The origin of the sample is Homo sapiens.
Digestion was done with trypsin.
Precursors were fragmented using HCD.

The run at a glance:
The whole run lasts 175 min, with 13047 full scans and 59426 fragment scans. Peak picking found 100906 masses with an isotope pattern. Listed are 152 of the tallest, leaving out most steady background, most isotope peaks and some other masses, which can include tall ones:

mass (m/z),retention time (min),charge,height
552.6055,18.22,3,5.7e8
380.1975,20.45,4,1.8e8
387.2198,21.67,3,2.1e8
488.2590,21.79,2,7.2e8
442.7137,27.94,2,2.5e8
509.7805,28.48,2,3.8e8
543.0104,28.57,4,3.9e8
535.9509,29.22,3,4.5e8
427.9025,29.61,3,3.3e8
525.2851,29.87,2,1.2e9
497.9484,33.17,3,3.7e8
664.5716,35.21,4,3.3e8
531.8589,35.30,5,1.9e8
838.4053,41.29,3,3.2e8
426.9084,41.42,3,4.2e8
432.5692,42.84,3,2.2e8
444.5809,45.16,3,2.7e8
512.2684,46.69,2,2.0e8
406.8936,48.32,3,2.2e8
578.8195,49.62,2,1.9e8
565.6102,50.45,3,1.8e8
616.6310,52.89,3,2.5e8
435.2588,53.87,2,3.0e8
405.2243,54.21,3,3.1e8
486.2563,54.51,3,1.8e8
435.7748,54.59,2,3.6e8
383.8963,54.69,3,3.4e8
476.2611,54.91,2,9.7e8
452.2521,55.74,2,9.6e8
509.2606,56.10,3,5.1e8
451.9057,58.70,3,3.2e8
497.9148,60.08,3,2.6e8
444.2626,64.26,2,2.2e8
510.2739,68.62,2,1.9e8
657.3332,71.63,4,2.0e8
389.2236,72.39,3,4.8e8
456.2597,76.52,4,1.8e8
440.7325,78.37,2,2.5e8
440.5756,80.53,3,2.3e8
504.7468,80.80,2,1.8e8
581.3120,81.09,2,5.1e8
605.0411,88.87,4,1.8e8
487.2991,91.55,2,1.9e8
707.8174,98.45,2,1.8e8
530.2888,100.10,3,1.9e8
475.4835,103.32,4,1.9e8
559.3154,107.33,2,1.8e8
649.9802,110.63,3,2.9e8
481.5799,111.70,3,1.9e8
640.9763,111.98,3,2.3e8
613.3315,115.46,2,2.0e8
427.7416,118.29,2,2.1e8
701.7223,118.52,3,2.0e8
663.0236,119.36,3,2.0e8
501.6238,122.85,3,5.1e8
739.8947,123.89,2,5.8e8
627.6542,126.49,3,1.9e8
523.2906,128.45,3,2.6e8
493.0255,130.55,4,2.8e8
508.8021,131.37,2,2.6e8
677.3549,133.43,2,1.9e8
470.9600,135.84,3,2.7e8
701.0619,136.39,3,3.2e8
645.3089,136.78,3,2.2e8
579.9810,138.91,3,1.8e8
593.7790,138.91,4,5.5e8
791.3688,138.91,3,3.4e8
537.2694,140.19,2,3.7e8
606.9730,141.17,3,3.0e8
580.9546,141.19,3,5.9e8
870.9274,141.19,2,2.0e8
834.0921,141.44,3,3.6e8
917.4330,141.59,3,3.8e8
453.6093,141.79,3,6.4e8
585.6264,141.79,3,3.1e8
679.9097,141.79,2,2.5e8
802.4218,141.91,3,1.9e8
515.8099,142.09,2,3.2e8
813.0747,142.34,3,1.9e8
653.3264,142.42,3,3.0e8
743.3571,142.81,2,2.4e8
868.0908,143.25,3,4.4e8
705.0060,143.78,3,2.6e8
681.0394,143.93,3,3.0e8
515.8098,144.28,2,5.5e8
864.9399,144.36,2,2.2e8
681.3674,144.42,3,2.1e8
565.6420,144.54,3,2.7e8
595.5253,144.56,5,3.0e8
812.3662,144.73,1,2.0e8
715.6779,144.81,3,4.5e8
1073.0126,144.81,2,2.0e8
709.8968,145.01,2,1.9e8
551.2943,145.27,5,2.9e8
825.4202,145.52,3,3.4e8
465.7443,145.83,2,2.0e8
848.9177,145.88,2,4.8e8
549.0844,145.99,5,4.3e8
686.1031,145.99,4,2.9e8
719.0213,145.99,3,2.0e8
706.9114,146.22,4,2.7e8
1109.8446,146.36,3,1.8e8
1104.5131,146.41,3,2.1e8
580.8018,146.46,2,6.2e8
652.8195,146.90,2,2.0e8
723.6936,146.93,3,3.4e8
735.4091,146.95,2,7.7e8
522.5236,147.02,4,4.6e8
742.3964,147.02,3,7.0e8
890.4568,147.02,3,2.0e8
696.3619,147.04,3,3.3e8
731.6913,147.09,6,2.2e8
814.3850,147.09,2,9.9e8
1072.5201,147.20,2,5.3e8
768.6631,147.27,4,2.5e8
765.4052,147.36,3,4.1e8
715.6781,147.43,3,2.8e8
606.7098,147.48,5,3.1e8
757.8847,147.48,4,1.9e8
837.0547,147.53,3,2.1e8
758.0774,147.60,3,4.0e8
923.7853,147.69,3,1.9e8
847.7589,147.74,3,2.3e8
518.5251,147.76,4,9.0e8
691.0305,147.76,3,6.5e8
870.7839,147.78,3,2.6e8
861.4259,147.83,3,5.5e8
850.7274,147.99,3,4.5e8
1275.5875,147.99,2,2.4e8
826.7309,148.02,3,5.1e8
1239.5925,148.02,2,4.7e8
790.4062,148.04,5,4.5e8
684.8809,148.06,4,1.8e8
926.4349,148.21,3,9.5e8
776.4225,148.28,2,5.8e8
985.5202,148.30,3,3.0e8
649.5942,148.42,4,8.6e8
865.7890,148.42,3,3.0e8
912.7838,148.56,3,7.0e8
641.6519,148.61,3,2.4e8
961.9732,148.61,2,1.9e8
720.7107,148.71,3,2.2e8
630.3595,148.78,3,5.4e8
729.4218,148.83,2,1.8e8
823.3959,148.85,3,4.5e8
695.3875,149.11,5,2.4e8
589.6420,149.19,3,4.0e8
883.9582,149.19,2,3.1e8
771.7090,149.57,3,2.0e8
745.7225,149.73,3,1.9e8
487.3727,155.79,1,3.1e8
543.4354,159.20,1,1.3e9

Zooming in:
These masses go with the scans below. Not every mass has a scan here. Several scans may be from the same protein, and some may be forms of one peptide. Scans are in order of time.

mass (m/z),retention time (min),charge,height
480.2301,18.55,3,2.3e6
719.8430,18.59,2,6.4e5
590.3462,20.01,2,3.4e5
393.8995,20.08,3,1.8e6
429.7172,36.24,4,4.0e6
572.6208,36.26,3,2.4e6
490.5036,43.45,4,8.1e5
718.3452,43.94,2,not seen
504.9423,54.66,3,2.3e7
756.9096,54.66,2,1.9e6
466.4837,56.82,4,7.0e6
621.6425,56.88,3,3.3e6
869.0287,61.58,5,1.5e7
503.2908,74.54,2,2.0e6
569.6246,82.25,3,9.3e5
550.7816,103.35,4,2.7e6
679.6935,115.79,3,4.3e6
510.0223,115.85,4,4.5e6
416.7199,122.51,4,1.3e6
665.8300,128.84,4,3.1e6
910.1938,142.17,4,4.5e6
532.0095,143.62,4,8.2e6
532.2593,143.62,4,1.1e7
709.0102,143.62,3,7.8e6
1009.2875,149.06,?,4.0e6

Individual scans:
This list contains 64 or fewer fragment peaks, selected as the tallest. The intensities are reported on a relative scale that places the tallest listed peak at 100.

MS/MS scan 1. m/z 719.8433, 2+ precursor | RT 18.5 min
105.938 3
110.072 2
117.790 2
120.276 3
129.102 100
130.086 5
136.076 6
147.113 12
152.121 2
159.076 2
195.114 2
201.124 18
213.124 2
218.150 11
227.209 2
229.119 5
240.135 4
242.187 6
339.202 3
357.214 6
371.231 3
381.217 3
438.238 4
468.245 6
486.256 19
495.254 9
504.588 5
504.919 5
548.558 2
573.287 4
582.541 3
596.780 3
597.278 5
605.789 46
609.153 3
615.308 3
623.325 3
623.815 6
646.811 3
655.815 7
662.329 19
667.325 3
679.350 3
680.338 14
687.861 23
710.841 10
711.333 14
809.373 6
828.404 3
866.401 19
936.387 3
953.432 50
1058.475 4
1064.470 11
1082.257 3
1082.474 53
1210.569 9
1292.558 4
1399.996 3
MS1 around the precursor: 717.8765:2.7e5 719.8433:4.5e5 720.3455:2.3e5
Sequence: DLKESGEGQGGYAK
Reliability: 99%
Alternative assignments: -
Peak annotations:
105.938 3 ?
110.072 2 ?
117.790 2 ?
120.276 3 ?
129.102 100 y1-H2O
130.086 5 y1-NH3
136.076 6 imm. Y
147.113 12 y1
152.121 2 ?
159.076 2 ?
195.114 2 ?
201.124 18 a2
213.124 2 ?
218.150 11 y2
227.209 2 ?
229.119 5 b2
240.135 4 ?
242.187 6 int(LK)
339.202 3 b3-H2O
357.214 6 b3
371.231 3 int(LKE)
381.217 3 y3
438.238 4 y4
468.245 6 b4-H2O
486.256 19 b4
495.254 9 y5
504.588 5 ?
504.919 5 ?
548.558 2 ?
573.287 4 b5
582.541 3 ?
596.780 3 y12-H2O++
597.278 5 y12-NH3++
605.789 46 y12++
609.153 3 ?
615.308 3 ?
623.325 3 ?
623.815 6 ?
646.811 3 ?
655.815 7 ?
662.329 19 y13++
667.325 3 ?
679.350 3 ?
680.338 14 y7
687.861 23 ?
710.841 10 precursor-H2O++
711.333 14 precursor-NH3++
809.373 6 y8
828.404 3 ?
866.401 19 y9
936.387 3 ?
953.432 50 y10
1058.475 4 b11
1064.470 11 y11-H2O
1082.257 3 ?
1082.474 53 y11
1210.569 9 y12
1292.558 4 ?
1399.996 3 ?

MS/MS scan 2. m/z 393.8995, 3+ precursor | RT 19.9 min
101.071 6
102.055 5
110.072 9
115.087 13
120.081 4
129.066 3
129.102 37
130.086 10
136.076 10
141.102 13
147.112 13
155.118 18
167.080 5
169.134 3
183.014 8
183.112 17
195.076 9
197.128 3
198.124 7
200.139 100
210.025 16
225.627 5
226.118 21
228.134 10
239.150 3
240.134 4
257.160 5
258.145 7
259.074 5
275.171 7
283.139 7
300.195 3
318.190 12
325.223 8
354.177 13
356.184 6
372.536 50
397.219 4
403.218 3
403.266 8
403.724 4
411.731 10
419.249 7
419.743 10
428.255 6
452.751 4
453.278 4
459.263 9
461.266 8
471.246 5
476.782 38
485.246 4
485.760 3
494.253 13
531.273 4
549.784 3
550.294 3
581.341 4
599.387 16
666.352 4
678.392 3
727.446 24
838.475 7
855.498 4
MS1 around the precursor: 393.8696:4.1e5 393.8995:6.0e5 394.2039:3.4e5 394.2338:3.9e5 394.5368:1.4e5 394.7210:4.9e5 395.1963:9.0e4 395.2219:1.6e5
Sequence: NIPQGAPVKQK
Reliability: 99%
Alternative assignments: -
Peak annotations:
101.071 6 imm. Q
102.055 5 ?
110.072 9 ?
115.087 13 ?
120.081 4 ?
129.066 3 ?
129.102 37 y1-H2O
130.086 10 y1-NH3
136.076 10 ?
141.102 13 ?
147.112 13 y1
155.118 18 ?
167.080 5 ?
169.134 3 ?
183.014 8 ?
183.112 17 ?
195.076 9 ?
197.128 3 ?
198.124 7 ?
200.139 100 a2
210.025 16 ?
225.627 5 ?
226.118 21 int(GAP)
228.134 10 b2
239.150 3 ?
240.134 4 ?
257.160 5 y2-H2O
258.145 7 y2-NH3
259.074 5 ?
275.171 7 y2
283.139 7 int(PQG)
300.195 3 y5++
318.190 12 y9+++
325.223 8 int(PVK)
354.177 13 int(PQGA)
356.184 6 ?
372.536 50 ?
397.219 4 ?
403.218 3 ?
403.266 8 y3
403.724 4 ?
411.731 10 ?
419.249 7 ?
419.743 10 y8-NH3++
428.255 6 y8++
452.751 4 ?
453.278 4 int(PVKQ)
459.263 9 ?
461.266 8 ?
471.246 5 ?
476.782 38 y9++
485.246 4 ?
485.760 3 ?
494.253 13 ?
531.273 4 ?
549.784 3 ?
550.294 3 int(PQGAPV)
581.341 4 ?
599.387 16 y5
666.352 4 ?
678.392 3 ?
727.446 24 y7
838.475 7 y8-NH3
855.498 4 y8

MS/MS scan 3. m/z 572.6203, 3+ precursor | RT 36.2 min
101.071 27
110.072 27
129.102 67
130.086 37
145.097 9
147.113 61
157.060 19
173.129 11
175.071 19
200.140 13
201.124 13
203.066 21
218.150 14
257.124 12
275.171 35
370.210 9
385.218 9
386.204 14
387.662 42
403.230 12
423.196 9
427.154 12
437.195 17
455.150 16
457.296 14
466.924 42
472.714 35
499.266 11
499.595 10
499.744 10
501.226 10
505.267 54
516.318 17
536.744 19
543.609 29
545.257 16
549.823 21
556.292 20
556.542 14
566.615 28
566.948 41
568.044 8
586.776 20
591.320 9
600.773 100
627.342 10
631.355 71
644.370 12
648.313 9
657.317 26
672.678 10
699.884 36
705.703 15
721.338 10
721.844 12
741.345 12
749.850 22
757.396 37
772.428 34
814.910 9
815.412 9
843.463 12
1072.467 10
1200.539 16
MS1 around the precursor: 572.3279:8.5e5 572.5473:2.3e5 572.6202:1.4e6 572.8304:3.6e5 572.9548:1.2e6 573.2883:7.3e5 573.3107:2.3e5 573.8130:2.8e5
Sequence: SDDHYRVAGAQIQGAK
Reliability: 99%
Alternative assignments: -
Peak annotations:
101.071 27 imm. Q
110.072 27 imm. H
129.102 67 y1-H2O
130.086 37 y1-NH3
145.097 9 ?
147.113 61 y1
157.060 19 ?
173.129 11 ?
175.071 19 a2
200.140 13 y2-H2O
201.124 13 y2-NH3
203.066 21 b2
218.150 14 y2
257.124 12 int(GAQ)
275.171 35 y3
370.210 9 int(QIQ)
385.218 9 y4-H2O
386.204 14 y4-NH3
387.662 42 b6++
403.230 12 y4
423.196 9 ?
427.154 12 a4
437.195 17 b7++
455.150 16 b4
457.296 14 ?
466.924 42 y13+++
472.714 35 b8++
499.266 11 ?
499.595 10 ?
499.744 10 ?
501.226 10 b9++
505.267 54 y14+++
516.318 17 y5
536.744 19 b10++
543.609 29 y15+++
545.257 16 ?
549.823 21 y11++
556.292 20 ?
556.542 14 ?
566.615 28 precursor-H2O+++
566.948 41 precursor-NH3+++
568.044 8 ?
586.776 20 ?
591.320 9 ?
600.773 100 b11++
627.342 10 y6-NH3
631.355 71 y12++
644.370 12 y6
648.313 9 b12-H2O++
657.317 26 b12++
672.678 10 ?
699.884 36 y13++
705.703 15 ?
721.338 10 b13++
721.844 12 b13++ isotope
741.345 12 b14-NH3++
749.850 22 b14++
757.396 37 y14++
772.428 34 y8
814.910 9 y15++
815.412 9 y15++ isotope
843.463 12 y9
1072.467 10 ?
1200.539 16 b11

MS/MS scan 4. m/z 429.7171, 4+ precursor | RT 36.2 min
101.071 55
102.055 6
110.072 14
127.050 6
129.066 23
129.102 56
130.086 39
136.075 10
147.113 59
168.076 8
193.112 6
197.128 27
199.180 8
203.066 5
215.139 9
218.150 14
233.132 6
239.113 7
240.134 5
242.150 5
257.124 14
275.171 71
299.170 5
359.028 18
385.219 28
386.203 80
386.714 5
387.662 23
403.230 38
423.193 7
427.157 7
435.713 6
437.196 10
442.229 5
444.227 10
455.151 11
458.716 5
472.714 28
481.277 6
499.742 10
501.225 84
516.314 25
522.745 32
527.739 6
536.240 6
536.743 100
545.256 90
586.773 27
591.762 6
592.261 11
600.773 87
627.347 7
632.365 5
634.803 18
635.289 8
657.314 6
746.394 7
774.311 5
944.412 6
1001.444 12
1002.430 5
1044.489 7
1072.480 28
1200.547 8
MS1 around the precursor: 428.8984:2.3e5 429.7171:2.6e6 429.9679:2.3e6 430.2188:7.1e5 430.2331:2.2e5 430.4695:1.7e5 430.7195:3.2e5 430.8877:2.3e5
Same neutral mass as scan 3, at another charge and at about the same time. The peaks in common include scan 3's b11, b11++, b12++, y1, y2, y3, y4 and y5.
Sequence: SDDHYRVAGAQIQGAK
Reliability: 99%
Alternative assignments: -
Peak annotations:
101.071 55 imm. Q
102.055 6 ?
110.072 14 imm. H
127.050 6 ?
129.066 23 int(AG)
129.102 56 y1-H2O
130.086 39 y1-NH3
136.075 10 imm. Y
147.113 59 y1
168.076 8 ?
193.112 6 ?
197.128 27 ?
199.180 8 ?
203.066 5 b2
215.139 9 ?
218.150 14 y2
233.132 6 ?
239.113 7 ?
240.134 5 ?
242.150 5 int(QI)
257.124 14 int(GAQ)
275.171 71 y3
299.170 5 int(IQG)
359.028 18 ?
385.219 28 y4-H2O
386.203 80 y4-NH3
386.714 5 ?
387.662 23 b6++
403.230 38 y4
423.193 7 ?
427.157 7 a4
435.713 6 ?
437.196 10 b7++
442.229 5 ?
444.227 10 ?
455.151 11 b4
458.716 5 ?
472.714 28 b8++
481.277 6 ?
499.742 10 ?
501.225 84 b9++
516.314 25 y5
522.745 32 ?
527.739 6 b10-H2O++
536.240 6 ?
536.743 100 b10++
545.256 90 ?
586.773 27 ?
591.762 6 b11-H2O++
592.261 11 b11-NH3++
600.773 87 b11++
627.347 7 y6-NH3
632.365 5 ?
634.803 18 ?
635.289 8 ?
657.314 6 b12++
746.394 7 ?
774.311 5 b6
944.412 6 ?
1001.444 12 b9
1002.430 5 ?
1044.489 7 a10
1072.480 28 b10
1200.547 8 b11

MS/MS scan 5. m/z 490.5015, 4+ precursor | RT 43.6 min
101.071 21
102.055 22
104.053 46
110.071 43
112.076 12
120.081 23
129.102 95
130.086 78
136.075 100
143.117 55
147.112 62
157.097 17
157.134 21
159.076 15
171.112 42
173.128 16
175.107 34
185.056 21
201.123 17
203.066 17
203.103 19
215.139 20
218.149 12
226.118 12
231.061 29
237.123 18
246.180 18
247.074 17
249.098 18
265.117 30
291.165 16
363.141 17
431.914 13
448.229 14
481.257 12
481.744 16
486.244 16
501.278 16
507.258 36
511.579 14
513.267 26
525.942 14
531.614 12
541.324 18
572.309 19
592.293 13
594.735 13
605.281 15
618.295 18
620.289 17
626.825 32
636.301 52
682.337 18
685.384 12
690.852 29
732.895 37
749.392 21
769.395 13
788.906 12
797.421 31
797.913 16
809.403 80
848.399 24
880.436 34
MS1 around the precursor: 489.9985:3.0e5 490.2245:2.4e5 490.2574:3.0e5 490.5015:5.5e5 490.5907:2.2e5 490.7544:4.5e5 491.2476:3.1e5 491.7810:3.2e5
Sequence: TTYEGLQHLNKEQQAAK
Reliability: 90%
Alternative assignments: -
Peak annotations:
101.071 21 imm. Q
102.055 22 imm. E
104.053 46 ?
110.071 43 imm. H
112.076 12 ?
120.081 23 ?
129.102 95 y1-H2O
130.086 78 y1-NH3
136.075 100 imm. Y
143.117 55 ?
147.112 62 y1
157.097 17 ?
157.134 21 ?
159.076 15 ?
171.112 42 ?
173.128 16 ?
175.107 34 a2
185.056 21 ?
201.123 17 y2-NH3
203.066 17 ?
203.103 19 b2
215.139 20 ?
218.149 12 y2
226.118 12 ?
231.061 29 ?
237.123 18 ?
246.180 18 ?
247.074 17 ?
249.098 18 ?
265.117 30 ?
291.165 16 ?
363.141 17 ?
431.914 13 ?
448.229 14 ?
481.257 12 ?
481.744 16 ?
486.244 16 precursor-NH3++++
501.278 16 ?
507.258 36 ?
511.579 14 ?
513.267 26 ?
525.942 14 ?
531.614 12 ?
541.324 18 ?
572.309 19 ?
592.293 13 ?
594.735 13 ?
605.281 15 ?
618.295 18 ?
620.289 17 ?
626.825 32 ?
636.301 52 ?
682.337 18 ?
685.384 12 ?
690.852 29 ?
732.895 37 y13++
749.392 21 ?
769.395 13 ?
788.906 12 y14-NH3++
797.421 31 y14++
797.913 16 ?
809.403 80 ?
848.399 24 ?
880.436 34 ?

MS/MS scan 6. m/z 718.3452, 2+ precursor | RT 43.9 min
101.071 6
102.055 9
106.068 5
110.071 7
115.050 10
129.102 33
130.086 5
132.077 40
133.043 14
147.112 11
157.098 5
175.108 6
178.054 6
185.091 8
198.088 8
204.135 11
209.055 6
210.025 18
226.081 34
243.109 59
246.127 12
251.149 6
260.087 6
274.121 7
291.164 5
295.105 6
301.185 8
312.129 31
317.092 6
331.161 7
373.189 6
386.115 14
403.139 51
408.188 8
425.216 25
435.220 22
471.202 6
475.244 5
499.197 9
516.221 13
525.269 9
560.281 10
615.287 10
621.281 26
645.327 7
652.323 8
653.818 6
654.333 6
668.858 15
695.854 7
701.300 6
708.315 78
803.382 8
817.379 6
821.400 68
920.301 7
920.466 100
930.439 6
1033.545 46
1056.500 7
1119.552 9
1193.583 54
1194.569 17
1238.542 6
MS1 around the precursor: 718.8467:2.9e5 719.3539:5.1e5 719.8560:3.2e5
Sequence: NQC[Carbamidomethyl]IVISGESGSGK
Reliability: 99%
Alternative assignments: -
Peak annotations:
101.071 6 imm. Q
102.055 9 imm. E
106.068 5 ?
110.071 7 ?
115.050 10 ?
129.102 33 y1-H2O
130.086 5 y1-NH3
132.077 40 ?
133.043 14 imm. C(cam)
147.112 11 y1
157.098 5 ?
175.108 6 ?
178.054 6 ?
185.091 8 ?
198.088 8 ?
204.135 11 y2
209.055 6 ?
210.025 18 ?
226.081 34 b2-NH3
243.109 59 b2
246.127 12 int(C[Carbamidomethyl]I-CO)
251.149 6 ?
260.087 6 ?
274.121 7 int(C[Carbamidomethyl]I)
291.164 5 y3
295.105 6 ?
301.185 8 ?
312.129 31 ?
317.092 6 ?
331.161 7 y4-NH3
373.189 6 int(C[Carbamidomethyl]IV)
386.115 14 b3-NH3
403.139 51 b3
408.188 8 ?
425.216 25 ?
435.220 22 y5
471.202 6 ?
475.244 5 ?
499.197 9 b4-NH3
516.221 13 b4
525.269 9 ?
560.281 10 ?
615.287 10 b5
621.281 26 y7
645.327 7 ?
652.323 8 y13-H2O++
653.818 6 ?
654.333 6 ?
668.858 15 ?
695.854 7 ?
701.300 6 ?
708.315 78 y8
803.382 8 y9-H2O
817.379 6 ?
821.400 68 y9
920.301 7 ?
920.466 100 y10
930.439 6 ?
1033.545 46 y11
1056.500 7 ?
1119.552 9 ?
1193.583 54 y12
1194.569 17 ?
1238.542 6 ?

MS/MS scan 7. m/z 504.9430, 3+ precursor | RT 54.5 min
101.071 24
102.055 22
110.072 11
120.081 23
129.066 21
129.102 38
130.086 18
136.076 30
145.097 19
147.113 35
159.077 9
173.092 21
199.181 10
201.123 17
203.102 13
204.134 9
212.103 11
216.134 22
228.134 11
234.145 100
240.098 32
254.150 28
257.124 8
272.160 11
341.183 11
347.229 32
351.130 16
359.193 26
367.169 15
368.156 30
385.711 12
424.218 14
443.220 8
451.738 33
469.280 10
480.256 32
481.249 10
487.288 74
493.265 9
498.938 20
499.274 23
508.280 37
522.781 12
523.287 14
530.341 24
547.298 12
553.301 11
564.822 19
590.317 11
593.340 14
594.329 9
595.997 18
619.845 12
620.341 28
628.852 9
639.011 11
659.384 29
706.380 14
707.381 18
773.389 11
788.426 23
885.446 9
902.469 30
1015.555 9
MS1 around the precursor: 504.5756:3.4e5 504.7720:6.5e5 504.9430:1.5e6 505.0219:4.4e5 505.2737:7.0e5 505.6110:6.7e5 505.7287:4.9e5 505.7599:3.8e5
Sequence: QQQLLNEENLRK
Reliability: 99%
Alternative assignments: -
Peak annotations:
101.071 24 a1
102.055 22 imm. E
110.072 11 ?
120.081 23 ?
129.066 21 ?
129.102 38 y1-H2O
130.086 18 y1-NH3
136.076 30 ?
145.097 19 ?
147.113 35 y1
159.077 9 ?
173.092 21 ?
199.181 10 ?
201.123 17 ?
203.102 13 ?
204.134 9 ?
212.103 11 ?
216.134 22 ?
228.134 11 int(LN)
234.145 100 ?
240.098 32 b2-NH3
254.150 28 ?
257.124 8 b2
272.160 11 ?
341.183 11 ?
347.229 32 ?
351.130 16 ?
359.193 26 ?
367.169 15 b3-H2O
368.156 30 b3-NH3
385.711 12 y6-H2O++
424.218 14 ?
443.220 8 y7-NH3++
451.738 33 y7++
469.280 10 int(QLLN)
480.256 32 b4-H2O
481.249 10 ?
487.288 74 ?
493.265 9 ?
498.938 20 precursor-H2O+++
499.274 23 precursor-H2O+++ isotope
508.280 37 y8++
522.781 12 ?
523.287 14 ?
530.341 24 y4
547.298 12 ?
553.301 11 ?
564.822 19 y9++
590.317 11 ?
593.340 14 b5-H2O
594.329 9 b5-NH3
595.997 18 ?
619.845 12 y10-H2O++
620.341 28 y10-NH3++
628.852 9 y10++
639.011 11 ?
659.384 29 y5
706.380 14 ?
707.381 18 b6-H2O
773.389 11 ?
788.426 23 y6
885.446 9 y7-NH3
902.469 30 y7
1015.555 9 y8

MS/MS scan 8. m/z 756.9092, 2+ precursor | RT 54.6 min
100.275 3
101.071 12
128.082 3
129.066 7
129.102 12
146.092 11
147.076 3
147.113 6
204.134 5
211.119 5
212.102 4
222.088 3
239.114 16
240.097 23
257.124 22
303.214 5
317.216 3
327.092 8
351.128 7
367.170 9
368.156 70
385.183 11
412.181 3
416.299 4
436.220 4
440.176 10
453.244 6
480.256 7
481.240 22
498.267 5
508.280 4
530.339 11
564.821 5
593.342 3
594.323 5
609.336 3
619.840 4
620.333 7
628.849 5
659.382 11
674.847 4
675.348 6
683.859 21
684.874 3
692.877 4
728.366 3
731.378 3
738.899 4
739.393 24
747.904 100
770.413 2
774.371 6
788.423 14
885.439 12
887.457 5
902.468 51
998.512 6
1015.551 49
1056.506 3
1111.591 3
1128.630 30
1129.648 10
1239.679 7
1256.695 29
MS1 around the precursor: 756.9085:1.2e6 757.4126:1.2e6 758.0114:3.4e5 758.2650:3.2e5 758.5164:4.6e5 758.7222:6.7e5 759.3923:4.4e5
The same neutral mass as scan 7, at another charge and at about the same time. Recurring here: scan 7's y4, y5, y6, y7, y8, y8++, y9++ and y10++.
Sequence: QQQLLNEENLRK
Reliability: 99%
Alternative assignments: -
Peak annotations:
100.275 3 ?
101.071 12 a1
128.082 3 ?
129.066 7 ?
129.102 12 y1-H2O
146.092 11 ?
147.076 3 ?
147.113 6 y1
204.134 5 ?
211.119 5 ?
212.102 4 ?
222.088 3 ?
239.114 16 b2-H2O
240.097 23 b2-NH3
257.124 22 b2
303.214 5 y2
317.216 3 ?
327.092 8 ?
351.128 7 ?
367.170 9 b3-H2O
368.156 70 b3-NH3
385.183 11 b3
412.181 3 ?
416.299 4 y3
436.220 4 ?
440.176 10 ?
453.244 6 ?
480.256 7 b4-H2O
481.240 22 b4-NH3
498.267 5 b4
508.280 4 y8++
530.339 11 y4
564.821 5 y9++
593.342 3 b5-H2O
594.323 5 b5-NH3
609.336 3 ?
619.840 4 y10-H2O++
620.333 7 y10-NH3++
628.849 5 y10++
659.382 11 y5
674.847 4 b11-H2O++
675.348 6 b11-NH3++
683.859 21 b11++
684.874 3 ?
692.877 4 y11++
728.366 3 ?
731.378 3 ?
738.899 4 ?
739.393 24 ?
747.904 100 precursor-H2O++
770.413 2 y6-H2O
774.371 6 ?
788.423 14 y6
885.439 12 y7-NH3
887.457 5 ?
902.468 51 y7
998.512 6 ?
1015.551 49 y8
1056.506 3 ?
1111.591 3 ?
1128.630 30 y9
1129.648 10 ?
1239.679 7 y10-NH3
1256.695 29 y10

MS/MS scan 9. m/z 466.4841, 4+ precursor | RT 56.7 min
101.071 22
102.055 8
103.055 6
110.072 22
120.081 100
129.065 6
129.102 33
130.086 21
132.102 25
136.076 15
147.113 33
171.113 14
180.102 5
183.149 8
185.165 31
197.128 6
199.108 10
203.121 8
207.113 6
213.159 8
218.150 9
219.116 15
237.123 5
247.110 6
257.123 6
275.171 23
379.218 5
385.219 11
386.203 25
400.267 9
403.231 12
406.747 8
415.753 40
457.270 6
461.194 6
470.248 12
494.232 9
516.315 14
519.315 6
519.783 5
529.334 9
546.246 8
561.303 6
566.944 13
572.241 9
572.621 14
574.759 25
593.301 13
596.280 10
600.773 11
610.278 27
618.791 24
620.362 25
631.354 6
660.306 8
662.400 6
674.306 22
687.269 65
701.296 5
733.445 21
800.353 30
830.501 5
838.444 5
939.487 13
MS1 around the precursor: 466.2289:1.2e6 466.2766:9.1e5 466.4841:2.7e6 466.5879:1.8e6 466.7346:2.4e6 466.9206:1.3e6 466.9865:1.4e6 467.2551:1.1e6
Compared with scan 4, the neutral mass is about 147.07 Da heavier. The peaks in common include scan 4's y1, y2, y3, y4 and y5. Shifted by that mass, divided by the ion's charge: that scan's b6++ to 461.194 (b7++ here), b8++ to 546.246 (b9++ here), b9++ to 574.759 (b10++ here), b10++ to 610.278 (b11++ here), b11++ to 674.306 (b12++ here).
Sequence: FSDDHYRVAGAQIQGAK
Reliability: 99%
Alternative assignments: -
Peak annotations:
101.071 22 imm. Q
102.055 8 ?
103.055 6 ?
110.072 22 imm. H
120.081 100 imm. F
129.065 6 ?
129.102 33 y1-H2O
130.086 21 y1-NH3
132.102 25 ?
136.076 15 imm. Y
147.113 33 y1
171.113 14 ?
180.102 5 ?
183.149 8 ?
185.165 31 ?
197.128 6 ?
199.108 10 ?
203.121 8 ?
207.113 6 a2
213.159 8 ?
218.150 9 y2
219.116 15 ?
237.123 5 ?
247.110 6 ?
257.123 6 int(GAQ)
275.171 23 y3
379.218 5 ?
385.219 11 y4-H2O
386.203 25 y4-NH3
400.267 9 ?
403.231 12 y4
406.747 8 ?
415.753 40 ?
457.270 6 ?
461.194 6 b7++
470.248 12 ?
494.232 9 ?
516.315 14 y5
519.315 6 ?
519.783 5 ?
529.334 9 ?
546.246 8 b9++
561.303 6 ?
566.944 13 ?
572.241 9 ?
572.621 14 y16+++
574.759 25 b10++
593.301 13 ?
596.280 10 ?
600.773 11 ?
610.278 27 b11++
618.791 24 ?
620.362 25 ?
631.354 6 y12++
660.306 8 ?
662.400 6 ?
674.306 22 b12++
687.269 65 ?
701.296 5 ?
733.445 21 ?
800.353 30 ?
830.501 5 ?
838.444 5 ?
939.487 13 ?

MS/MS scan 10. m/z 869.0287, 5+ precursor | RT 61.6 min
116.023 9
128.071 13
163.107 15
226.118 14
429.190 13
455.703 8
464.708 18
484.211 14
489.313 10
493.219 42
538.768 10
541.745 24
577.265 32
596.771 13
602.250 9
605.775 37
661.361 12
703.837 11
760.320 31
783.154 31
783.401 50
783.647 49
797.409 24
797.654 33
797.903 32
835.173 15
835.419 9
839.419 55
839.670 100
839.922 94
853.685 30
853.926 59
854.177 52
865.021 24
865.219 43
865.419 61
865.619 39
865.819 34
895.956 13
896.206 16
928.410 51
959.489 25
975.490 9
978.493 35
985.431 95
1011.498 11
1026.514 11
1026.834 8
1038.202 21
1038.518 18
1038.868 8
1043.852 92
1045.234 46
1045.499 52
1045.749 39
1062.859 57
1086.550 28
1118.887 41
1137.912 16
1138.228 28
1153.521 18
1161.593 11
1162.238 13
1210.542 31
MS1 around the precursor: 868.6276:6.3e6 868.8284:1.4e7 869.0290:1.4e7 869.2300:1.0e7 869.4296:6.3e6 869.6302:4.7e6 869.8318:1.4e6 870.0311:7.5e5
Sequence: no reliable match

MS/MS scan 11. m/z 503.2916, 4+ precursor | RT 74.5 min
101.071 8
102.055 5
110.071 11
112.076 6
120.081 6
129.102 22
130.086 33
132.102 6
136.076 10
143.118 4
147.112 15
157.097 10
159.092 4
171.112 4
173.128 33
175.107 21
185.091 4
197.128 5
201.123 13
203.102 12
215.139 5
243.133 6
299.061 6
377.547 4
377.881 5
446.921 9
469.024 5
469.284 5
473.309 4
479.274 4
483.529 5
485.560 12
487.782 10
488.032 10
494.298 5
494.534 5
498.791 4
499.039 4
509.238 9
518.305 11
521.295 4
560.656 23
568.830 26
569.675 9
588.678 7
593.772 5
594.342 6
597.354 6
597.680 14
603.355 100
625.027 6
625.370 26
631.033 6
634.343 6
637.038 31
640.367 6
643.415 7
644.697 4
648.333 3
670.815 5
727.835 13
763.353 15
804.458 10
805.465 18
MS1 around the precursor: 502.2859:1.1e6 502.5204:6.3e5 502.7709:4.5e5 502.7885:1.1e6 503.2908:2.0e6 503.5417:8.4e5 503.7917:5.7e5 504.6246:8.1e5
Sequence: EQRLRETKPEVGLVNIK picked at isotope +1
Reliability: 85%
Alternative assignments: -
Peak annotations:
101.071 8 imm. Q
102.055 5 a1
110.071 11 ?
112.076 6 ?
120.081 6 ?
129.102 22 y1-H2O
130.086 33 y1-NH3
132.102 6 ?
136.076 10 ?
143.118 4 ?
147.112 15 y1
157.097 10 ?
159.092 4 ?
171.112 4 ?
173.128 33 ?
175.107 21 ?
185.091 4 ?
197.128 5 ?
201.123 13 ?
203.102 12 ?
215.139 5 ?
243.133 6 ?
299.061 6 ?
377.547 4 ?
377.881 5 ?
446.921 9 ?
469.024 5 ?
469.284 5 ?
473.309 4 y4
479.274 4 ?
483.529 5 ?
485.560 12 ?
487.782 10 ?
488.032 10 ?
494.298 5 ?
494.534 5 ?
498.791 4 precursor-NH3++++
499.039 4 precursor-NH3++++ isotope
509.238 9 ?
518.305 11 ?
521.295 4 b8++
560.656 23 ?
568.830 26 ?
569.675 9 ?
588.678 7 ?
593.772 5 ?
594.342 6 ?
597.354 6 ?
597.680 14 ?
603.355 100 ?
625.027 6 ?
625.370 26 ?
631.033 6 ?
634.343 6 b10++
637.038 31 ?
640.367 6 ?
643.415 7 y6
644.697 4 ?
648.333 3 ?
670.815 5 ?
727.835 13 ?
763.353 15 ?
804.458 10 ?
805.465 18 ?

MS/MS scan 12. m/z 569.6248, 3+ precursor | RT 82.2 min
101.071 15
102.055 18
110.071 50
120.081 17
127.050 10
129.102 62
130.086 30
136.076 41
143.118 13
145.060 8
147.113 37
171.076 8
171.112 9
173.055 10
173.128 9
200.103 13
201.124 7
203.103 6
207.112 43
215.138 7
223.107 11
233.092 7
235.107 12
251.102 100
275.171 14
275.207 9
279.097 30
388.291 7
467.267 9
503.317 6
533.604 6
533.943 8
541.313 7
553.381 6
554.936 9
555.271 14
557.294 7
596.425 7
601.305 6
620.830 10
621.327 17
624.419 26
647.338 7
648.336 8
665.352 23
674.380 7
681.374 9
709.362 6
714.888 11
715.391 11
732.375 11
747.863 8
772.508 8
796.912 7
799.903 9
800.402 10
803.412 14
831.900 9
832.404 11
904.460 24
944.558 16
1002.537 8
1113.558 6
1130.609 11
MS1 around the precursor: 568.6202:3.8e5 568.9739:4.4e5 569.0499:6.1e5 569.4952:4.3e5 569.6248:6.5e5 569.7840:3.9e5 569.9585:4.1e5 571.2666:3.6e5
Sequence: DYVAQQEQELDIKK
Reliability: 99%
Alternative assignments: -
Peak annotations:
101.071 15 imm. Q
102.055 18 imm. E
110.071 50 ?
120.081 17 ?
127.050 10 ?
129.102 62 y1-H2O
130.086 30 y1-NH3
136.076 41 imm. Y
143.118 13 ?
145.060 8 ?
147.113 37 y1
171.076 8 ?
171.112 9 ?
173.055 10 ?
173.128 9 ?
200.103 13 ?
201.124 7 ?
203.103 6 ?
207.112 43 ?
215.138 7 ?
223.107 11 ?
233.092 7 ?
235.107 12 ?
251.102 100 a2
275.171 14 ?
275.207 9 y2
279.097 30 b2
388.291 7 y3
467.267 9 ?
503.317 6 y4
533.604 6 ?
533.943 8 ?
541.313 7 ?
553.381 6 ?
554.936 9 ?
555.271 14 ?
557.294 7 y9-NH3++
596.425 7 ?
601.305 6 ?
620.830 10 y10-H2O++
621.327 17 y10-NH3++
624.419 26 ?
647.338 7 ?
648.336 8 ?
665.352 23 y11++
674.380 7 ?
681.374 9 ?
709.362 6 ?
714.888 11 y12++
715.391 11 y12++ isotope
732.375 11 ?
747.863 8 ?
772.508 8 ?
796.912 7 ?
799.903 9 ?
800.402 10 ?
803.412 14 ?
831.900 9 ?
832.404 11 ?
904.460 24 ?
944.558 16 ?
1002.537 8 y8
1113.558 6 ?
1130.609 11 y9

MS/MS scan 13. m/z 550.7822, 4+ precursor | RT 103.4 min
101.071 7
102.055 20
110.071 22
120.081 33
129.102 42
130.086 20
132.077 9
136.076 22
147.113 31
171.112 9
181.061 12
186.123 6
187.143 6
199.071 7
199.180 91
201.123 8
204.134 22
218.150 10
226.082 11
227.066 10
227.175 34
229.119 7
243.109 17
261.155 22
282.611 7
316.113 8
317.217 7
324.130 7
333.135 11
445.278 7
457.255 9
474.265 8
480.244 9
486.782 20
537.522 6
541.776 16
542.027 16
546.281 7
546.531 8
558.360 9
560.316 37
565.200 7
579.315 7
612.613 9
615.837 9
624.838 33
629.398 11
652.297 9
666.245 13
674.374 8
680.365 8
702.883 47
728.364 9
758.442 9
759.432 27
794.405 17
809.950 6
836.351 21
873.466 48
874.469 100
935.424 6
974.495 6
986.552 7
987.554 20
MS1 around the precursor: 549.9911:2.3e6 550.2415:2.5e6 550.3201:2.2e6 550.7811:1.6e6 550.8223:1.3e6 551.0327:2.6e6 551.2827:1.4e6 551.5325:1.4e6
Sequence: QDSNHTIGVEFGSRVVNVGGK
Reliability: 99%
Alternative assignments: -
Peak annotations:
101.071 7 a1
102.055 20 imm. E
110.071 22 imm. H
120.081 33 imm. F
129.102 42 y1-H2O
130.086 20 y1-NH3
132.077 9 ?
136.076 22 ?
147.113 31 y1
171.112 9 int(IG)
181.061 12 ?
186.123 6 y2-H2O
187.143 6 ?
199.071 7 ?
199.180 91 ?
201.123 8 int(VE-CO)
204.134 22 y2
218.150 10 ?
226.082 11 b2-H2O
227.066 10 b2-NH3
227.175 34 ?
229.119 7 int(VE)
243.109 17 ?
261.155 22 y3
282.611 7 b5-H2O++
316.113 8 ?
317.217 7 ?
324.130 7 ?
333.135 11 b6-H2O++
445.278 7 ?
457.255 9 ?
474.265 8 y5
480.244 9 ?
486.782 20 y10++
537.522 6 ?
541.776 16 ?
542.027 16 ?
546.281 7 precursor-H2O++++
546.531 8 precursor-NH3++++
558.360 9 ?
560.316 37 y11++
565.200 7 b5-NH3
579.315 7 ?
612.613 9 ?
615.837 9 y12-H2O++
624.838 33 y12++
629.398 11 ?
652.297 9 ?
666.245 13 b6-NH3
674.374 8 y13++
680.365 8 ?
702.883 47 y14++
728.364 9 ?
758.442 9 ?
759.432 27 y15++
794.405 17 ?
809.950 6 y16++
836.351 21 b8-NH3
873.466 48 ?
874.469 100 ?
935.424 6 b9-NH3
974.495 6 ?
986.552 7 ?
987.554 20 ?
Further peaks fit a co-eluting peptide: LLDEAIQAVK [z=2] - b2 at 227.175 | y3 at 317.217 | y4 at 445.278 | y5 at 558.360 | y6 at 629.398 | y7 at 758.442 | y8 at 873.466 | y9 at 986.552

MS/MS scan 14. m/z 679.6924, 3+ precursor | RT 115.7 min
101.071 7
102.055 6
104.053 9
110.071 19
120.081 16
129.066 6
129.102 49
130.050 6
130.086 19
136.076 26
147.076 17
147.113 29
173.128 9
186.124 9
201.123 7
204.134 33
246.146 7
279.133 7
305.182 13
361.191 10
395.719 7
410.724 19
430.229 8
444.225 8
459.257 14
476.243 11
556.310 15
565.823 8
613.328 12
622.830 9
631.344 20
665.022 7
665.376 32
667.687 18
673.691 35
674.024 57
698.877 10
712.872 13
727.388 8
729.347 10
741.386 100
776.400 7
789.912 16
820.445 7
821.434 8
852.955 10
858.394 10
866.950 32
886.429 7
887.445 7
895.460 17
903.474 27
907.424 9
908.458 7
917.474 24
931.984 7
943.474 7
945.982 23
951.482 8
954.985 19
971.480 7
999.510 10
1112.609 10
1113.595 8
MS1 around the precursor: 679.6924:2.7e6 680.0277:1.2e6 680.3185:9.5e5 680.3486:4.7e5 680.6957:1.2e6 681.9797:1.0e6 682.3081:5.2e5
Sequence: NRSLYRNILMYGPPGTGK
Reliability: 99%
Alternative assignments: -
Peak annotations:
101.071 7 ?
102.055 6 ?
104.053 9 imm. M
110.071 19 ?
120.081 16 ?
129.066 6 ?
129.102 49 y1-H2O
130.050 6 ?
130.086 19 y1-NH3
136.076 26 imm. Y
147.076 17 ?
147.113 29 y1
173.128 9 int(SL-CO)
186.124 9 y2-H2O
201.123 7 int(SL)
204.134 33 y2
246.146 7 ?
279.133 7 ?
305.182 13 y3
361.191 10 ?
395.719 7 b6++
410.724 19 ?
430.229 8 ?
444.225 8 b7-NH3++
459.257 14 y5
476.243 11 ?
556.310 15 y6
565.823 8 b9++
613.328 12 y7
622.830 9 b10-NH3++
631.344 20 b10++
665.022 7 ?
665.376 32 ?
667.687 18 ?
673.691 35 precursor-H2O+++
674.024 57 precursor-NH3+++
698.877 10 ?
712.872 13 b11++
727.388 8 ?
729.347 10 ?
741.386 100 b12++
776.400 7 y8
789.912 16 b13++
820.445 7 ?
821.434 8 ?
852.955 10 ?
858.394 10 ?
866.950 32 b15++
886.429 7 ?
887.445 7 b7-NH3
895.460 17 ?
903.474 27 ?
907.424 9 y9
908.458 7 b16-H2O++
917.474 24 b16++
931.984 7 ?
943.474 7 ?
945.982 23 b17++
951.482 8 ?
954.985 19 ?
971.480 7 ?
999.510 10 ?
1112.609 10 ?
1113.595 8 ?

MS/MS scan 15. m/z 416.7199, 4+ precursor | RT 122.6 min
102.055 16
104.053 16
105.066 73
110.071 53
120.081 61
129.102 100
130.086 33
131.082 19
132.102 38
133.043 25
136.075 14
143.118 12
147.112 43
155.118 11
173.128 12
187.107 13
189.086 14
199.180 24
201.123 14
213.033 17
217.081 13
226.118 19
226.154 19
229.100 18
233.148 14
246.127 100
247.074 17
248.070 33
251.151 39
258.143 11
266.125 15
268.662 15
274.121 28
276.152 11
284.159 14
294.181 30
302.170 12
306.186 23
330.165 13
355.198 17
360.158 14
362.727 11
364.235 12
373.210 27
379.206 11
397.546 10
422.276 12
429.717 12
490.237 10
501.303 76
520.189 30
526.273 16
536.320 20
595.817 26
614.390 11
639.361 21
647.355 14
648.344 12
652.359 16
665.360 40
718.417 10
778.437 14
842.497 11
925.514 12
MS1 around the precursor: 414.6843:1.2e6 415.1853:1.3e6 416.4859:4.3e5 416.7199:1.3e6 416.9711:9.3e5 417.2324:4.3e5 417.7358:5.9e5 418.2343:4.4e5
Sequence: SC[Carbamidomethyl]LLHQFIENKFK
Reliability: 99%
Alternative assignments: -
Peak annotations:
102.055 16 imm. E
104.053 16 ?
105.066 73 ?
110.071 53 imm. H
120.081 61 imm. F
129.102 100 y1-H2O
130.086 33 y1-NH3
131.082 19 ?
132.102 38 ?
133.043 25 imm. C(cam)
136.075 14 ?
143.118 12 ?
147.112 43 y1
155.118 11 ?
173.128 12 ?
187.107 13 ?
189.086 14 ?
199.180 24 ?
201.123 14 ?
213.033 17 ?
217.081 13 ?
226.118 19 ?
226.154 19 ?
229.100 18 ?
233.148 14 ?
246.127 100 ?
247.074 17 ?
248.070 33 b2
251.151 39 ?
258.143 11 ?
266.125 15 ?
268.662 15 y4++
274.121 28 ?
276.152 11 ?
284.159 14 ?
294.181 30 y2
302.170 12 ?
306.186 23 ?
330.165 13 ?
355.198 17 ?
360.158 14 ?
362.727 11 ?
364.235 12 int(LLH)
373.210 27 ?
379.206 11 int(LHQ)
397.546 10 y9+++
422.276 12 y3
429.717 12 ?
490.237 10 ?
501.303 76 ?
520.189 30 ?
526.273 16 y12+++
536.320 20 y4
595.817 26 y9++
614.390 11 ?
639.361 21 ?
647.355 14 y5-H2O
648.344 12 ?
652.359 16 y10++
665.360 40 y5
718.417 10 ?
778.437 14 y6
842.497 11 ?
925.514 12 y7

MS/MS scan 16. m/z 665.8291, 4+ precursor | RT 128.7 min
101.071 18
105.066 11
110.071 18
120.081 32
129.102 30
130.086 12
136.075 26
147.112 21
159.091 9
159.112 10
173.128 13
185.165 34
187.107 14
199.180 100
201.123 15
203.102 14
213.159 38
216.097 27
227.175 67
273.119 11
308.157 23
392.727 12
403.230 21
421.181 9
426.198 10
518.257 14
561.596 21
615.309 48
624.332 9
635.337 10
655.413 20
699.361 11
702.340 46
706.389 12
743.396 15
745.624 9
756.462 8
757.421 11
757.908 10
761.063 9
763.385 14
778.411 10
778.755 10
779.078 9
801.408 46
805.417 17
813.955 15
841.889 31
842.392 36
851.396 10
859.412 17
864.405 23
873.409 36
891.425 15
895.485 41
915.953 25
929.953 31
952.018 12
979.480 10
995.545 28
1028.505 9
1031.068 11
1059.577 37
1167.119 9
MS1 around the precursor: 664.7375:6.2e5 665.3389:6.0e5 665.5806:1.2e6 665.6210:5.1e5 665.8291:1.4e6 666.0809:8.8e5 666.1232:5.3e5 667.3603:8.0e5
Sequence: WIRENISEWRNC[Carbamidomethyl]TIVSPDAGGAK picked at isotope +1
Reliability: 90%
Alternative assignments: -
Peak annotations:
101.071 18 ?
105.066 11 ?
110.071 18 ?
120.081 32 ?
129.102 30 y1-H2O
130.086 12 y1-NH3
136.075 26 ?
147.112 21 y1
159.091 9 imm. W
159.112 10 ?
173.128 13 ?
185.165 34 ?
187.107 14 ?
199.180 100 ?
201.123 15 y2-NH3
203.102 14 ?
213.159 38 ?
216.097 27 ?
227.175 67 ?
273.119 11 ?
308.157 23 y7++
392.727 12 ?
403.230 21 y5
421.181 9 ?
426.198 10 ?
518.257 14 y6
561.596 21 ?
615.309 48 y7
624.332 9 ?
635.337 10 ?
655.413 20 ?
699.361 11 b5
702.340 46 y8
706.389 12 ?
743.396 15 ?
745.624 9 ?
756.462 8 ?
757.421 11 ?
757.908 10 ?
761.063 9 ?
763.385 14 ?
778.411 10 ?
778.755 10 ?
779.078 9 ?
801.408 46 y9
805.417 17 ?
813.955 15 ?
841.889 31 ?
842.392 36 ?
851.396 10 ?
859.412 17 ?
864.405 23 b13-H2O++
873.409 36 b13++
891.425 15 ?
895.485 41 ?
915.953 25 ?
929.953 31 b14++
952.018 12 ?
979.480 10 b15++
995.545 28 ?
1028.505 9 b8
1031.068 11 ?
1059.577 37 ?
1167.119 9 ?

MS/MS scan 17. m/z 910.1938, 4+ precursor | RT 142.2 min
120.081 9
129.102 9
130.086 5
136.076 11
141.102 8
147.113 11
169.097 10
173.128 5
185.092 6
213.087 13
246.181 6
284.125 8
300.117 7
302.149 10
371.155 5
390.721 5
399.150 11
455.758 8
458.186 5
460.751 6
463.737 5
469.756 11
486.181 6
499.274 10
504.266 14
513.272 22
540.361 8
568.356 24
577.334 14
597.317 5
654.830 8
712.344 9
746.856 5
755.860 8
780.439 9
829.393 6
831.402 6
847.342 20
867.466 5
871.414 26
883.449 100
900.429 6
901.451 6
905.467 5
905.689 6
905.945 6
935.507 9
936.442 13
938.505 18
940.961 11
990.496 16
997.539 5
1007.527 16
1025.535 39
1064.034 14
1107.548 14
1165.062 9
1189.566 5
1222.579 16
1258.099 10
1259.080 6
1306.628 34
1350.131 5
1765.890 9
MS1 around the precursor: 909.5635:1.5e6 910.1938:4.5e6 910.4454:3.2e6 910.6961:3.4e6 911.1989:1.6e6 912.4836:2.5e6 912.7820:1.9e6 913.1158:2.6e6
Sequence: RKPSVPDSASPADDSFVDPGERLYDLNMPAYVK picked at isotope +1
Reliability: 99%
Alternative assignments: -
Peak annotations:
120.081 9 imm. F
129.102 9 y1-H2O
130.086 5 y1-NH3
136.076 11 imm. Y
141.102 8 int(PA-CO)
147.113 11 y1
169.097 10 int(PA)
173.128 5 ?
185.092 6 int(PS)
213.087 13 int(PD)
246.181 6 y2
284.125 8 int(PAD)
300.117 7 int(PDS)
302.149 10 ?
371.155 5 int(PDSA)
390.721 5 b7++
399.150 11 int(PADD)
455.758 8 ?
458.186 5 int(PDSAS)
460.751 6 b9-H2O++
463.737 5 ?
469.756 11 b9++
486.181 6 int(PADDS)
499.274 10 ?
504.266 14 b10-H2O++
513.272 22 b10++
540.361 8 a5
568.356 24 b5
577.334 14 y5
597.317 5 b12++
654.830 8 b13++
712.344 9 b14++
746.856 5 b15-H2O++
755.860 8 b15++
780.439 9 b7
829.393 6 b16++
831.402 6 ?
847.342 20 ?
867.466 5 b8
871.414 26 y23+++
883.449 100 y15++
900.429 6 y24+++
901.451 6 ?
905.467 5 ?
905.689 6 precursor-NH3++++
905.945 6 precursor-NH3++++ isotope
935.507 9 y8
936.442 13 b18++
938.505 18 b9
940.961 11 y16++
990.496 16 y17++
997.539 5 a10
1007.527 16 b10-H2O
1025.535 39 b10
1064.034 14 y18++
1107.548 14 y19++
1165.062 9 y20++
1189.566 5 ?
1222.579 16 y21++
1258.099 10 y22++
1259.080 6 ?
1306.628 34 y23++
1350.131 5 y24++
1765.890 9 y15

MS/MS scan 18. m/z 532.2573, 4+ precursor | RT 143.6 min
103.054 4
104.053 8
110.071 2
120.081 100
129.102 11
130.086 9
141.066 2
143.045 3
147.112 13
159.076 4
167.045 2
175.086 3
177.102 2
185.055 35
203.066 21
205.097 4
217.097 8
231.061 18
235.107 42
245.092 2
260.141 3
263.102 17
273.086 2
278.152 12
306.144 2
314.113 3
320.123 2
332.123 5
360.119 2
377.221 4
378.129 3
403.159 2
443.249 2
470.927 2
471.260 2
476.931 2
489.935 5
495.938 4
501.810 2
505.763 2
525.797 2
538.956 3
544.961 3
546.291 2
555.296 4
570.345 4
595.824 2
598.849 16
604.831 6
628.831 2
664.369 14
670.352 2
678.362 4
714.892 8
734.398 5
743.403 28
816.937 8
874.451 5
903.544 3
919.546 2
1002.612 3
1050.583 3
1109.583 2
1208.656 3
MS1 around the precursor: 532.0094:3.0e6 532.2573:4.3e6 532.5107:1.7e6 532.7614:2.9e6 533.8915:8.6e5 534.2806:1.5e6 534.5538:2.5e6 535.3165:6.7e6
Sequence: DDFDFGTMGHVIRGTVVMK picked at isotope +1
Reliability: 90%
Alternative assignments: -
Peak annotations:
103.054 4 ?
104.053 8 imm. M
110.071 2 imm. H
120.081 100 imm. F
129.102 11 y1-H2O
130.086 9 y1-NH3
141.066 2 int(GT-H2O)
143.045 3 ?
147.112 13 y1
159.076 4 int(GT)
167.045 2 ?
175.086 3 ?
177.102 2 int(FG-CO)
185.055 35 ?
203.066 21 a2
205.097 4 int(FG)
217.097 8 ?
231.061 18 b2
235.107 42 int(DF-CO)
245.092 2 ?
260.141 3 y2-H2O
263.102 17 int(DF)
273.086 2 ?
278.152 12 y2
306.144 2 int(FGT)
314.113 3 ?
320.123 2 int(DFG)
332.123 5 ?
360.119 2 b3-H2O
377.221 4 y3
378.129 3 b3
403.159 2 ?
443.249 2 y12+++
470.927 2 ?
471.260 2 ?
476.931 2 y13+++
489.935 5 ?
495.938 4 y14+++
501.810 2 y9++
505.763 2 ?
525.797 2 ?
538.956 3 ?
544.961 3 y15+++
546.291 2 ?
555.296 4 ?
570.345 4 ?
595.824 2 ?
598.849 16 y11++
604.831 6 ?
628.831 2 ?
664.369 14 y12++
670.352 2 ?
678.362 4 ?
714.892 8 y13++
734.398 5 y14-H2O++
743.403 28 y14++
816.937 8 y15++
874.451 5 y16++
903.544 3 y8
919.546 2 ?
1002.612 3 y9
1050.583 3 ?
1109.583 2 ?
1208.656 3 ?

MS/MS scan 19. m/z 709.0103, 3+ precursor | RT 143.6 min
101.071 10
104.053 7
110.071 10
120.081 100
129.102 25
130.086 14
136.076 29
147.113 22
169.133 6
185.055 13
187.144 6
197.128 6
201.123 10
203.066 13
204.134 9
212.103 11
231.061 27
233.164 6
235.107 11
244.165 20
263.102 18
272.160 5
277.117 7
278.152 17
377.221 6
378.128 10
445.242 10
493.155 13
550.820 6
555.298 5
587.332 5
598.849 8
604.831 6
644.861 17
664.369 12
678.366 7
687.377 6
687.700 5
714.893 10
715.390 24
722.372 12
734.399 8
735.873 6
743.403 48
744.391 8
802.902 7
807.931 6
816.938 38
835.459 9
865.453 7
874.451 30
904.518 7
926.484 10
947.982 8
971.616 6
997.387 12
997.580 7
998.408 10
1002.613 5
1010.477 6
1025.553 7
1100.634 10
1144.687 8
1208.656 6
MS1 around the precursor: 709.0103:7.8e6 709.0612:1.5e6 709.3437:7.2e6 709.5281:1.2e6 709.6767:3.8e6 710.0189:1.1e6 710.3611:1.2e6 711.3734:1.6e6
Sequence: DDFDFGTMGHVIRGTVVMK
Reliability: 99%
Alternative assignments: -
Peak annotations:
101.071 10 ?
104.053 7 imm. M
110.071 10 imm. H
120.081 100 imm. F
129.102 25 y1-H2O
130.086 14 y1-NH3
136.076 29 ?
147.113 22 y1
169.133 6 ?
185.055 13 ?
187.144 6 ?
197.128 6 ?
201.123 10 int(TV)
203.066 13 a2
204.134 9 ?
212.103 11 ?
231.061 27 b2
233.164 6 ?
235.107 11 int(DF-CO)
244.165 20 ?
263.102 18 int(DF)
272.160 5 ?
277.117 7 ?
278.152 17 y2
377.221 6 y3
378.128 10 b3
445.242 10 ?
493.155 13 b4
550.820 6 ?
555.298 5 ?
587.332 5 ?
598.849 8 y11++
604.831 6 ?
644.861 17 ?
664.369 12 y12++
678.366 7 ?
687.377 6 ?
687.700 5 ?
714.893 10 y13++
715.390 24 ?
722.372 12 ?
734.399 8 y14-H2O++
735.873 6 ?
743.403 48 y14++
744.391 8 ?
802.902 7 ?
807.931 6 y15-H2O++
816.938 38 y15++
835.459 9 ?
865.453 7 y16-H2O++
874.451 30 y16++
904.518 7 ?
926.484 10 ?
947.982 8 y17++
971.616 6 ?
997.387 12 ?
997.580 7 ?
998.408 10 ?
1002.613 5 y9
1010.477 6 ?
1025.553 7 ?
1100.634 10 ?
1144.687 8 ?
1208.656 6 ?

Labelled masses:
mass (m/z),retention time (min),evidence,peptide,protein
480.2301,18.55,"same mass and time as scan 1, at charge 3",DLKESGEGQGGYAK,NNT
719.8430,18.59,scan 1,DLKESGEGQGGYAK,NNT
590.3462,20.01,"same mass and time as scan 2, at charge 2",NIPQGAPVKQK,NNT
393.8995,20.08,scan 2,NIPQGAPVKQK,NNT
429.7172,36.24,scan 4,SDDHYRVAGAQIQGAK,NNT
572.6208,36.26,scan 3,SDDHYRVAGAQIQGAK,NNT
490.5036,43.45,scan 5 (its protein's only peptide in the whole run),TTYEGLQHLNKEQQAAK,FAM81A (rests on one peptide)
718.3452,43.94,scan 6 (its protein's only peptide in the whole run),NQC[Carbamidomethyl]IVISGESGSGK,MYO9A (or a close relative) (rests on one peptide)
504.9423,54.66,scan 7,QQQLLNEENLRK,ATAD3A (or a close relative)
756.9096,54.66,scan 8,QQQLLNEENLRK,ATAD3A (or a close relative)
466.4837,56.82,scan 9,FSDDHYRVAGAQIQGAK,NNT
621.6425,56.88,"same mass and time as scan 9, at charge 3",FSDDHYRVAGAQIQGAK,NNT
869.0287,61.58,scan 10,not assigned,-
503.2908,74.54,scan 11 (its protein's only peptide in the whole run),EQRLRETKPEVGLVNIK picked at isotope +1,MYO9A (rests on one peptide)
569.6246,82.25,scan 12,DYVAQQEQELDIKK,NCK1
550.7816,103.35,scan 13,QDSNHTIGVEFGSRVVNVGGK,RAB4B
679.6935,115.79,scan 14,NRSLYRNILMYGPPGTGK,ATAD3A
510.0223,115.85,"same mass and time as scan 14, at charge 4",NRSLYRNILMYGPPGTGK,ATAD3A
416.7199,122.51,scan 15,SC[Carbamidomethyl]LLHQFIENKFK,RAB4B
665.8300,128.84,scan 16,WIRENISEWRNC[Carbamidomethyl]TIVSPDAGGAK picked at isotope +1,PRPS1
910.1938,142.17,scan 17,RKPSVPDSASPADDSFVDPGERLYDLNMPAYVK picked at isotope +1,NCK1
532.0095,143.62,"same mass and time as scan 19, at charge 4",DDFDFGTMGHVIRGTVVMK,NNT
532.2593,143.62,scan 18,DDFDFGTMGHVIRGTVVMK picked at isotope +1,NNT
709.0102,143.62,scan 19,DDFDFGTMGHVIRGTVVMK,NNT
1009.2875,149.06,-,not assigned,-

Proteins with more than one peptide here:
- Scans 1, 2, 3, 4, 9, 18 and 19: 5 peptides of NAD(P) transhydrogenase, mitochondrial (NNT, Q13423). These scans cover residues 101-117, 277-290, 412-430 and 443-453 of its 1086 residues.
- Scans 6 and 11: 2 peptides of Unconventional myosin-IXa (MYO9A, B2RTY4). These scans cover residues 232-245 and 1163-1179 of its 2548 residues. 1 of the peptides could also come from a close relative.
- Scans 7, 8 and 14: 2 peptides of ATPase family AAA domain-containing protein 3A (ATAD3A, Q9NVI7). These scans cover residues 147-158 and 341-358 of its 586 residues. 1 of the peptides could also come from a close relative.
- Scans 12 and 17: 2 peptides of SH2/SH3 adapter protein NCK1 (NCK1, P16333). These scans cover residues 12-25 and 82-114 of its 377 residues.
- Scans 13 and 15: 2 peptides of Ras-related protein Rab-4B (RAB4B, P61018). These scans cover residues 22-55 of its 213 residues.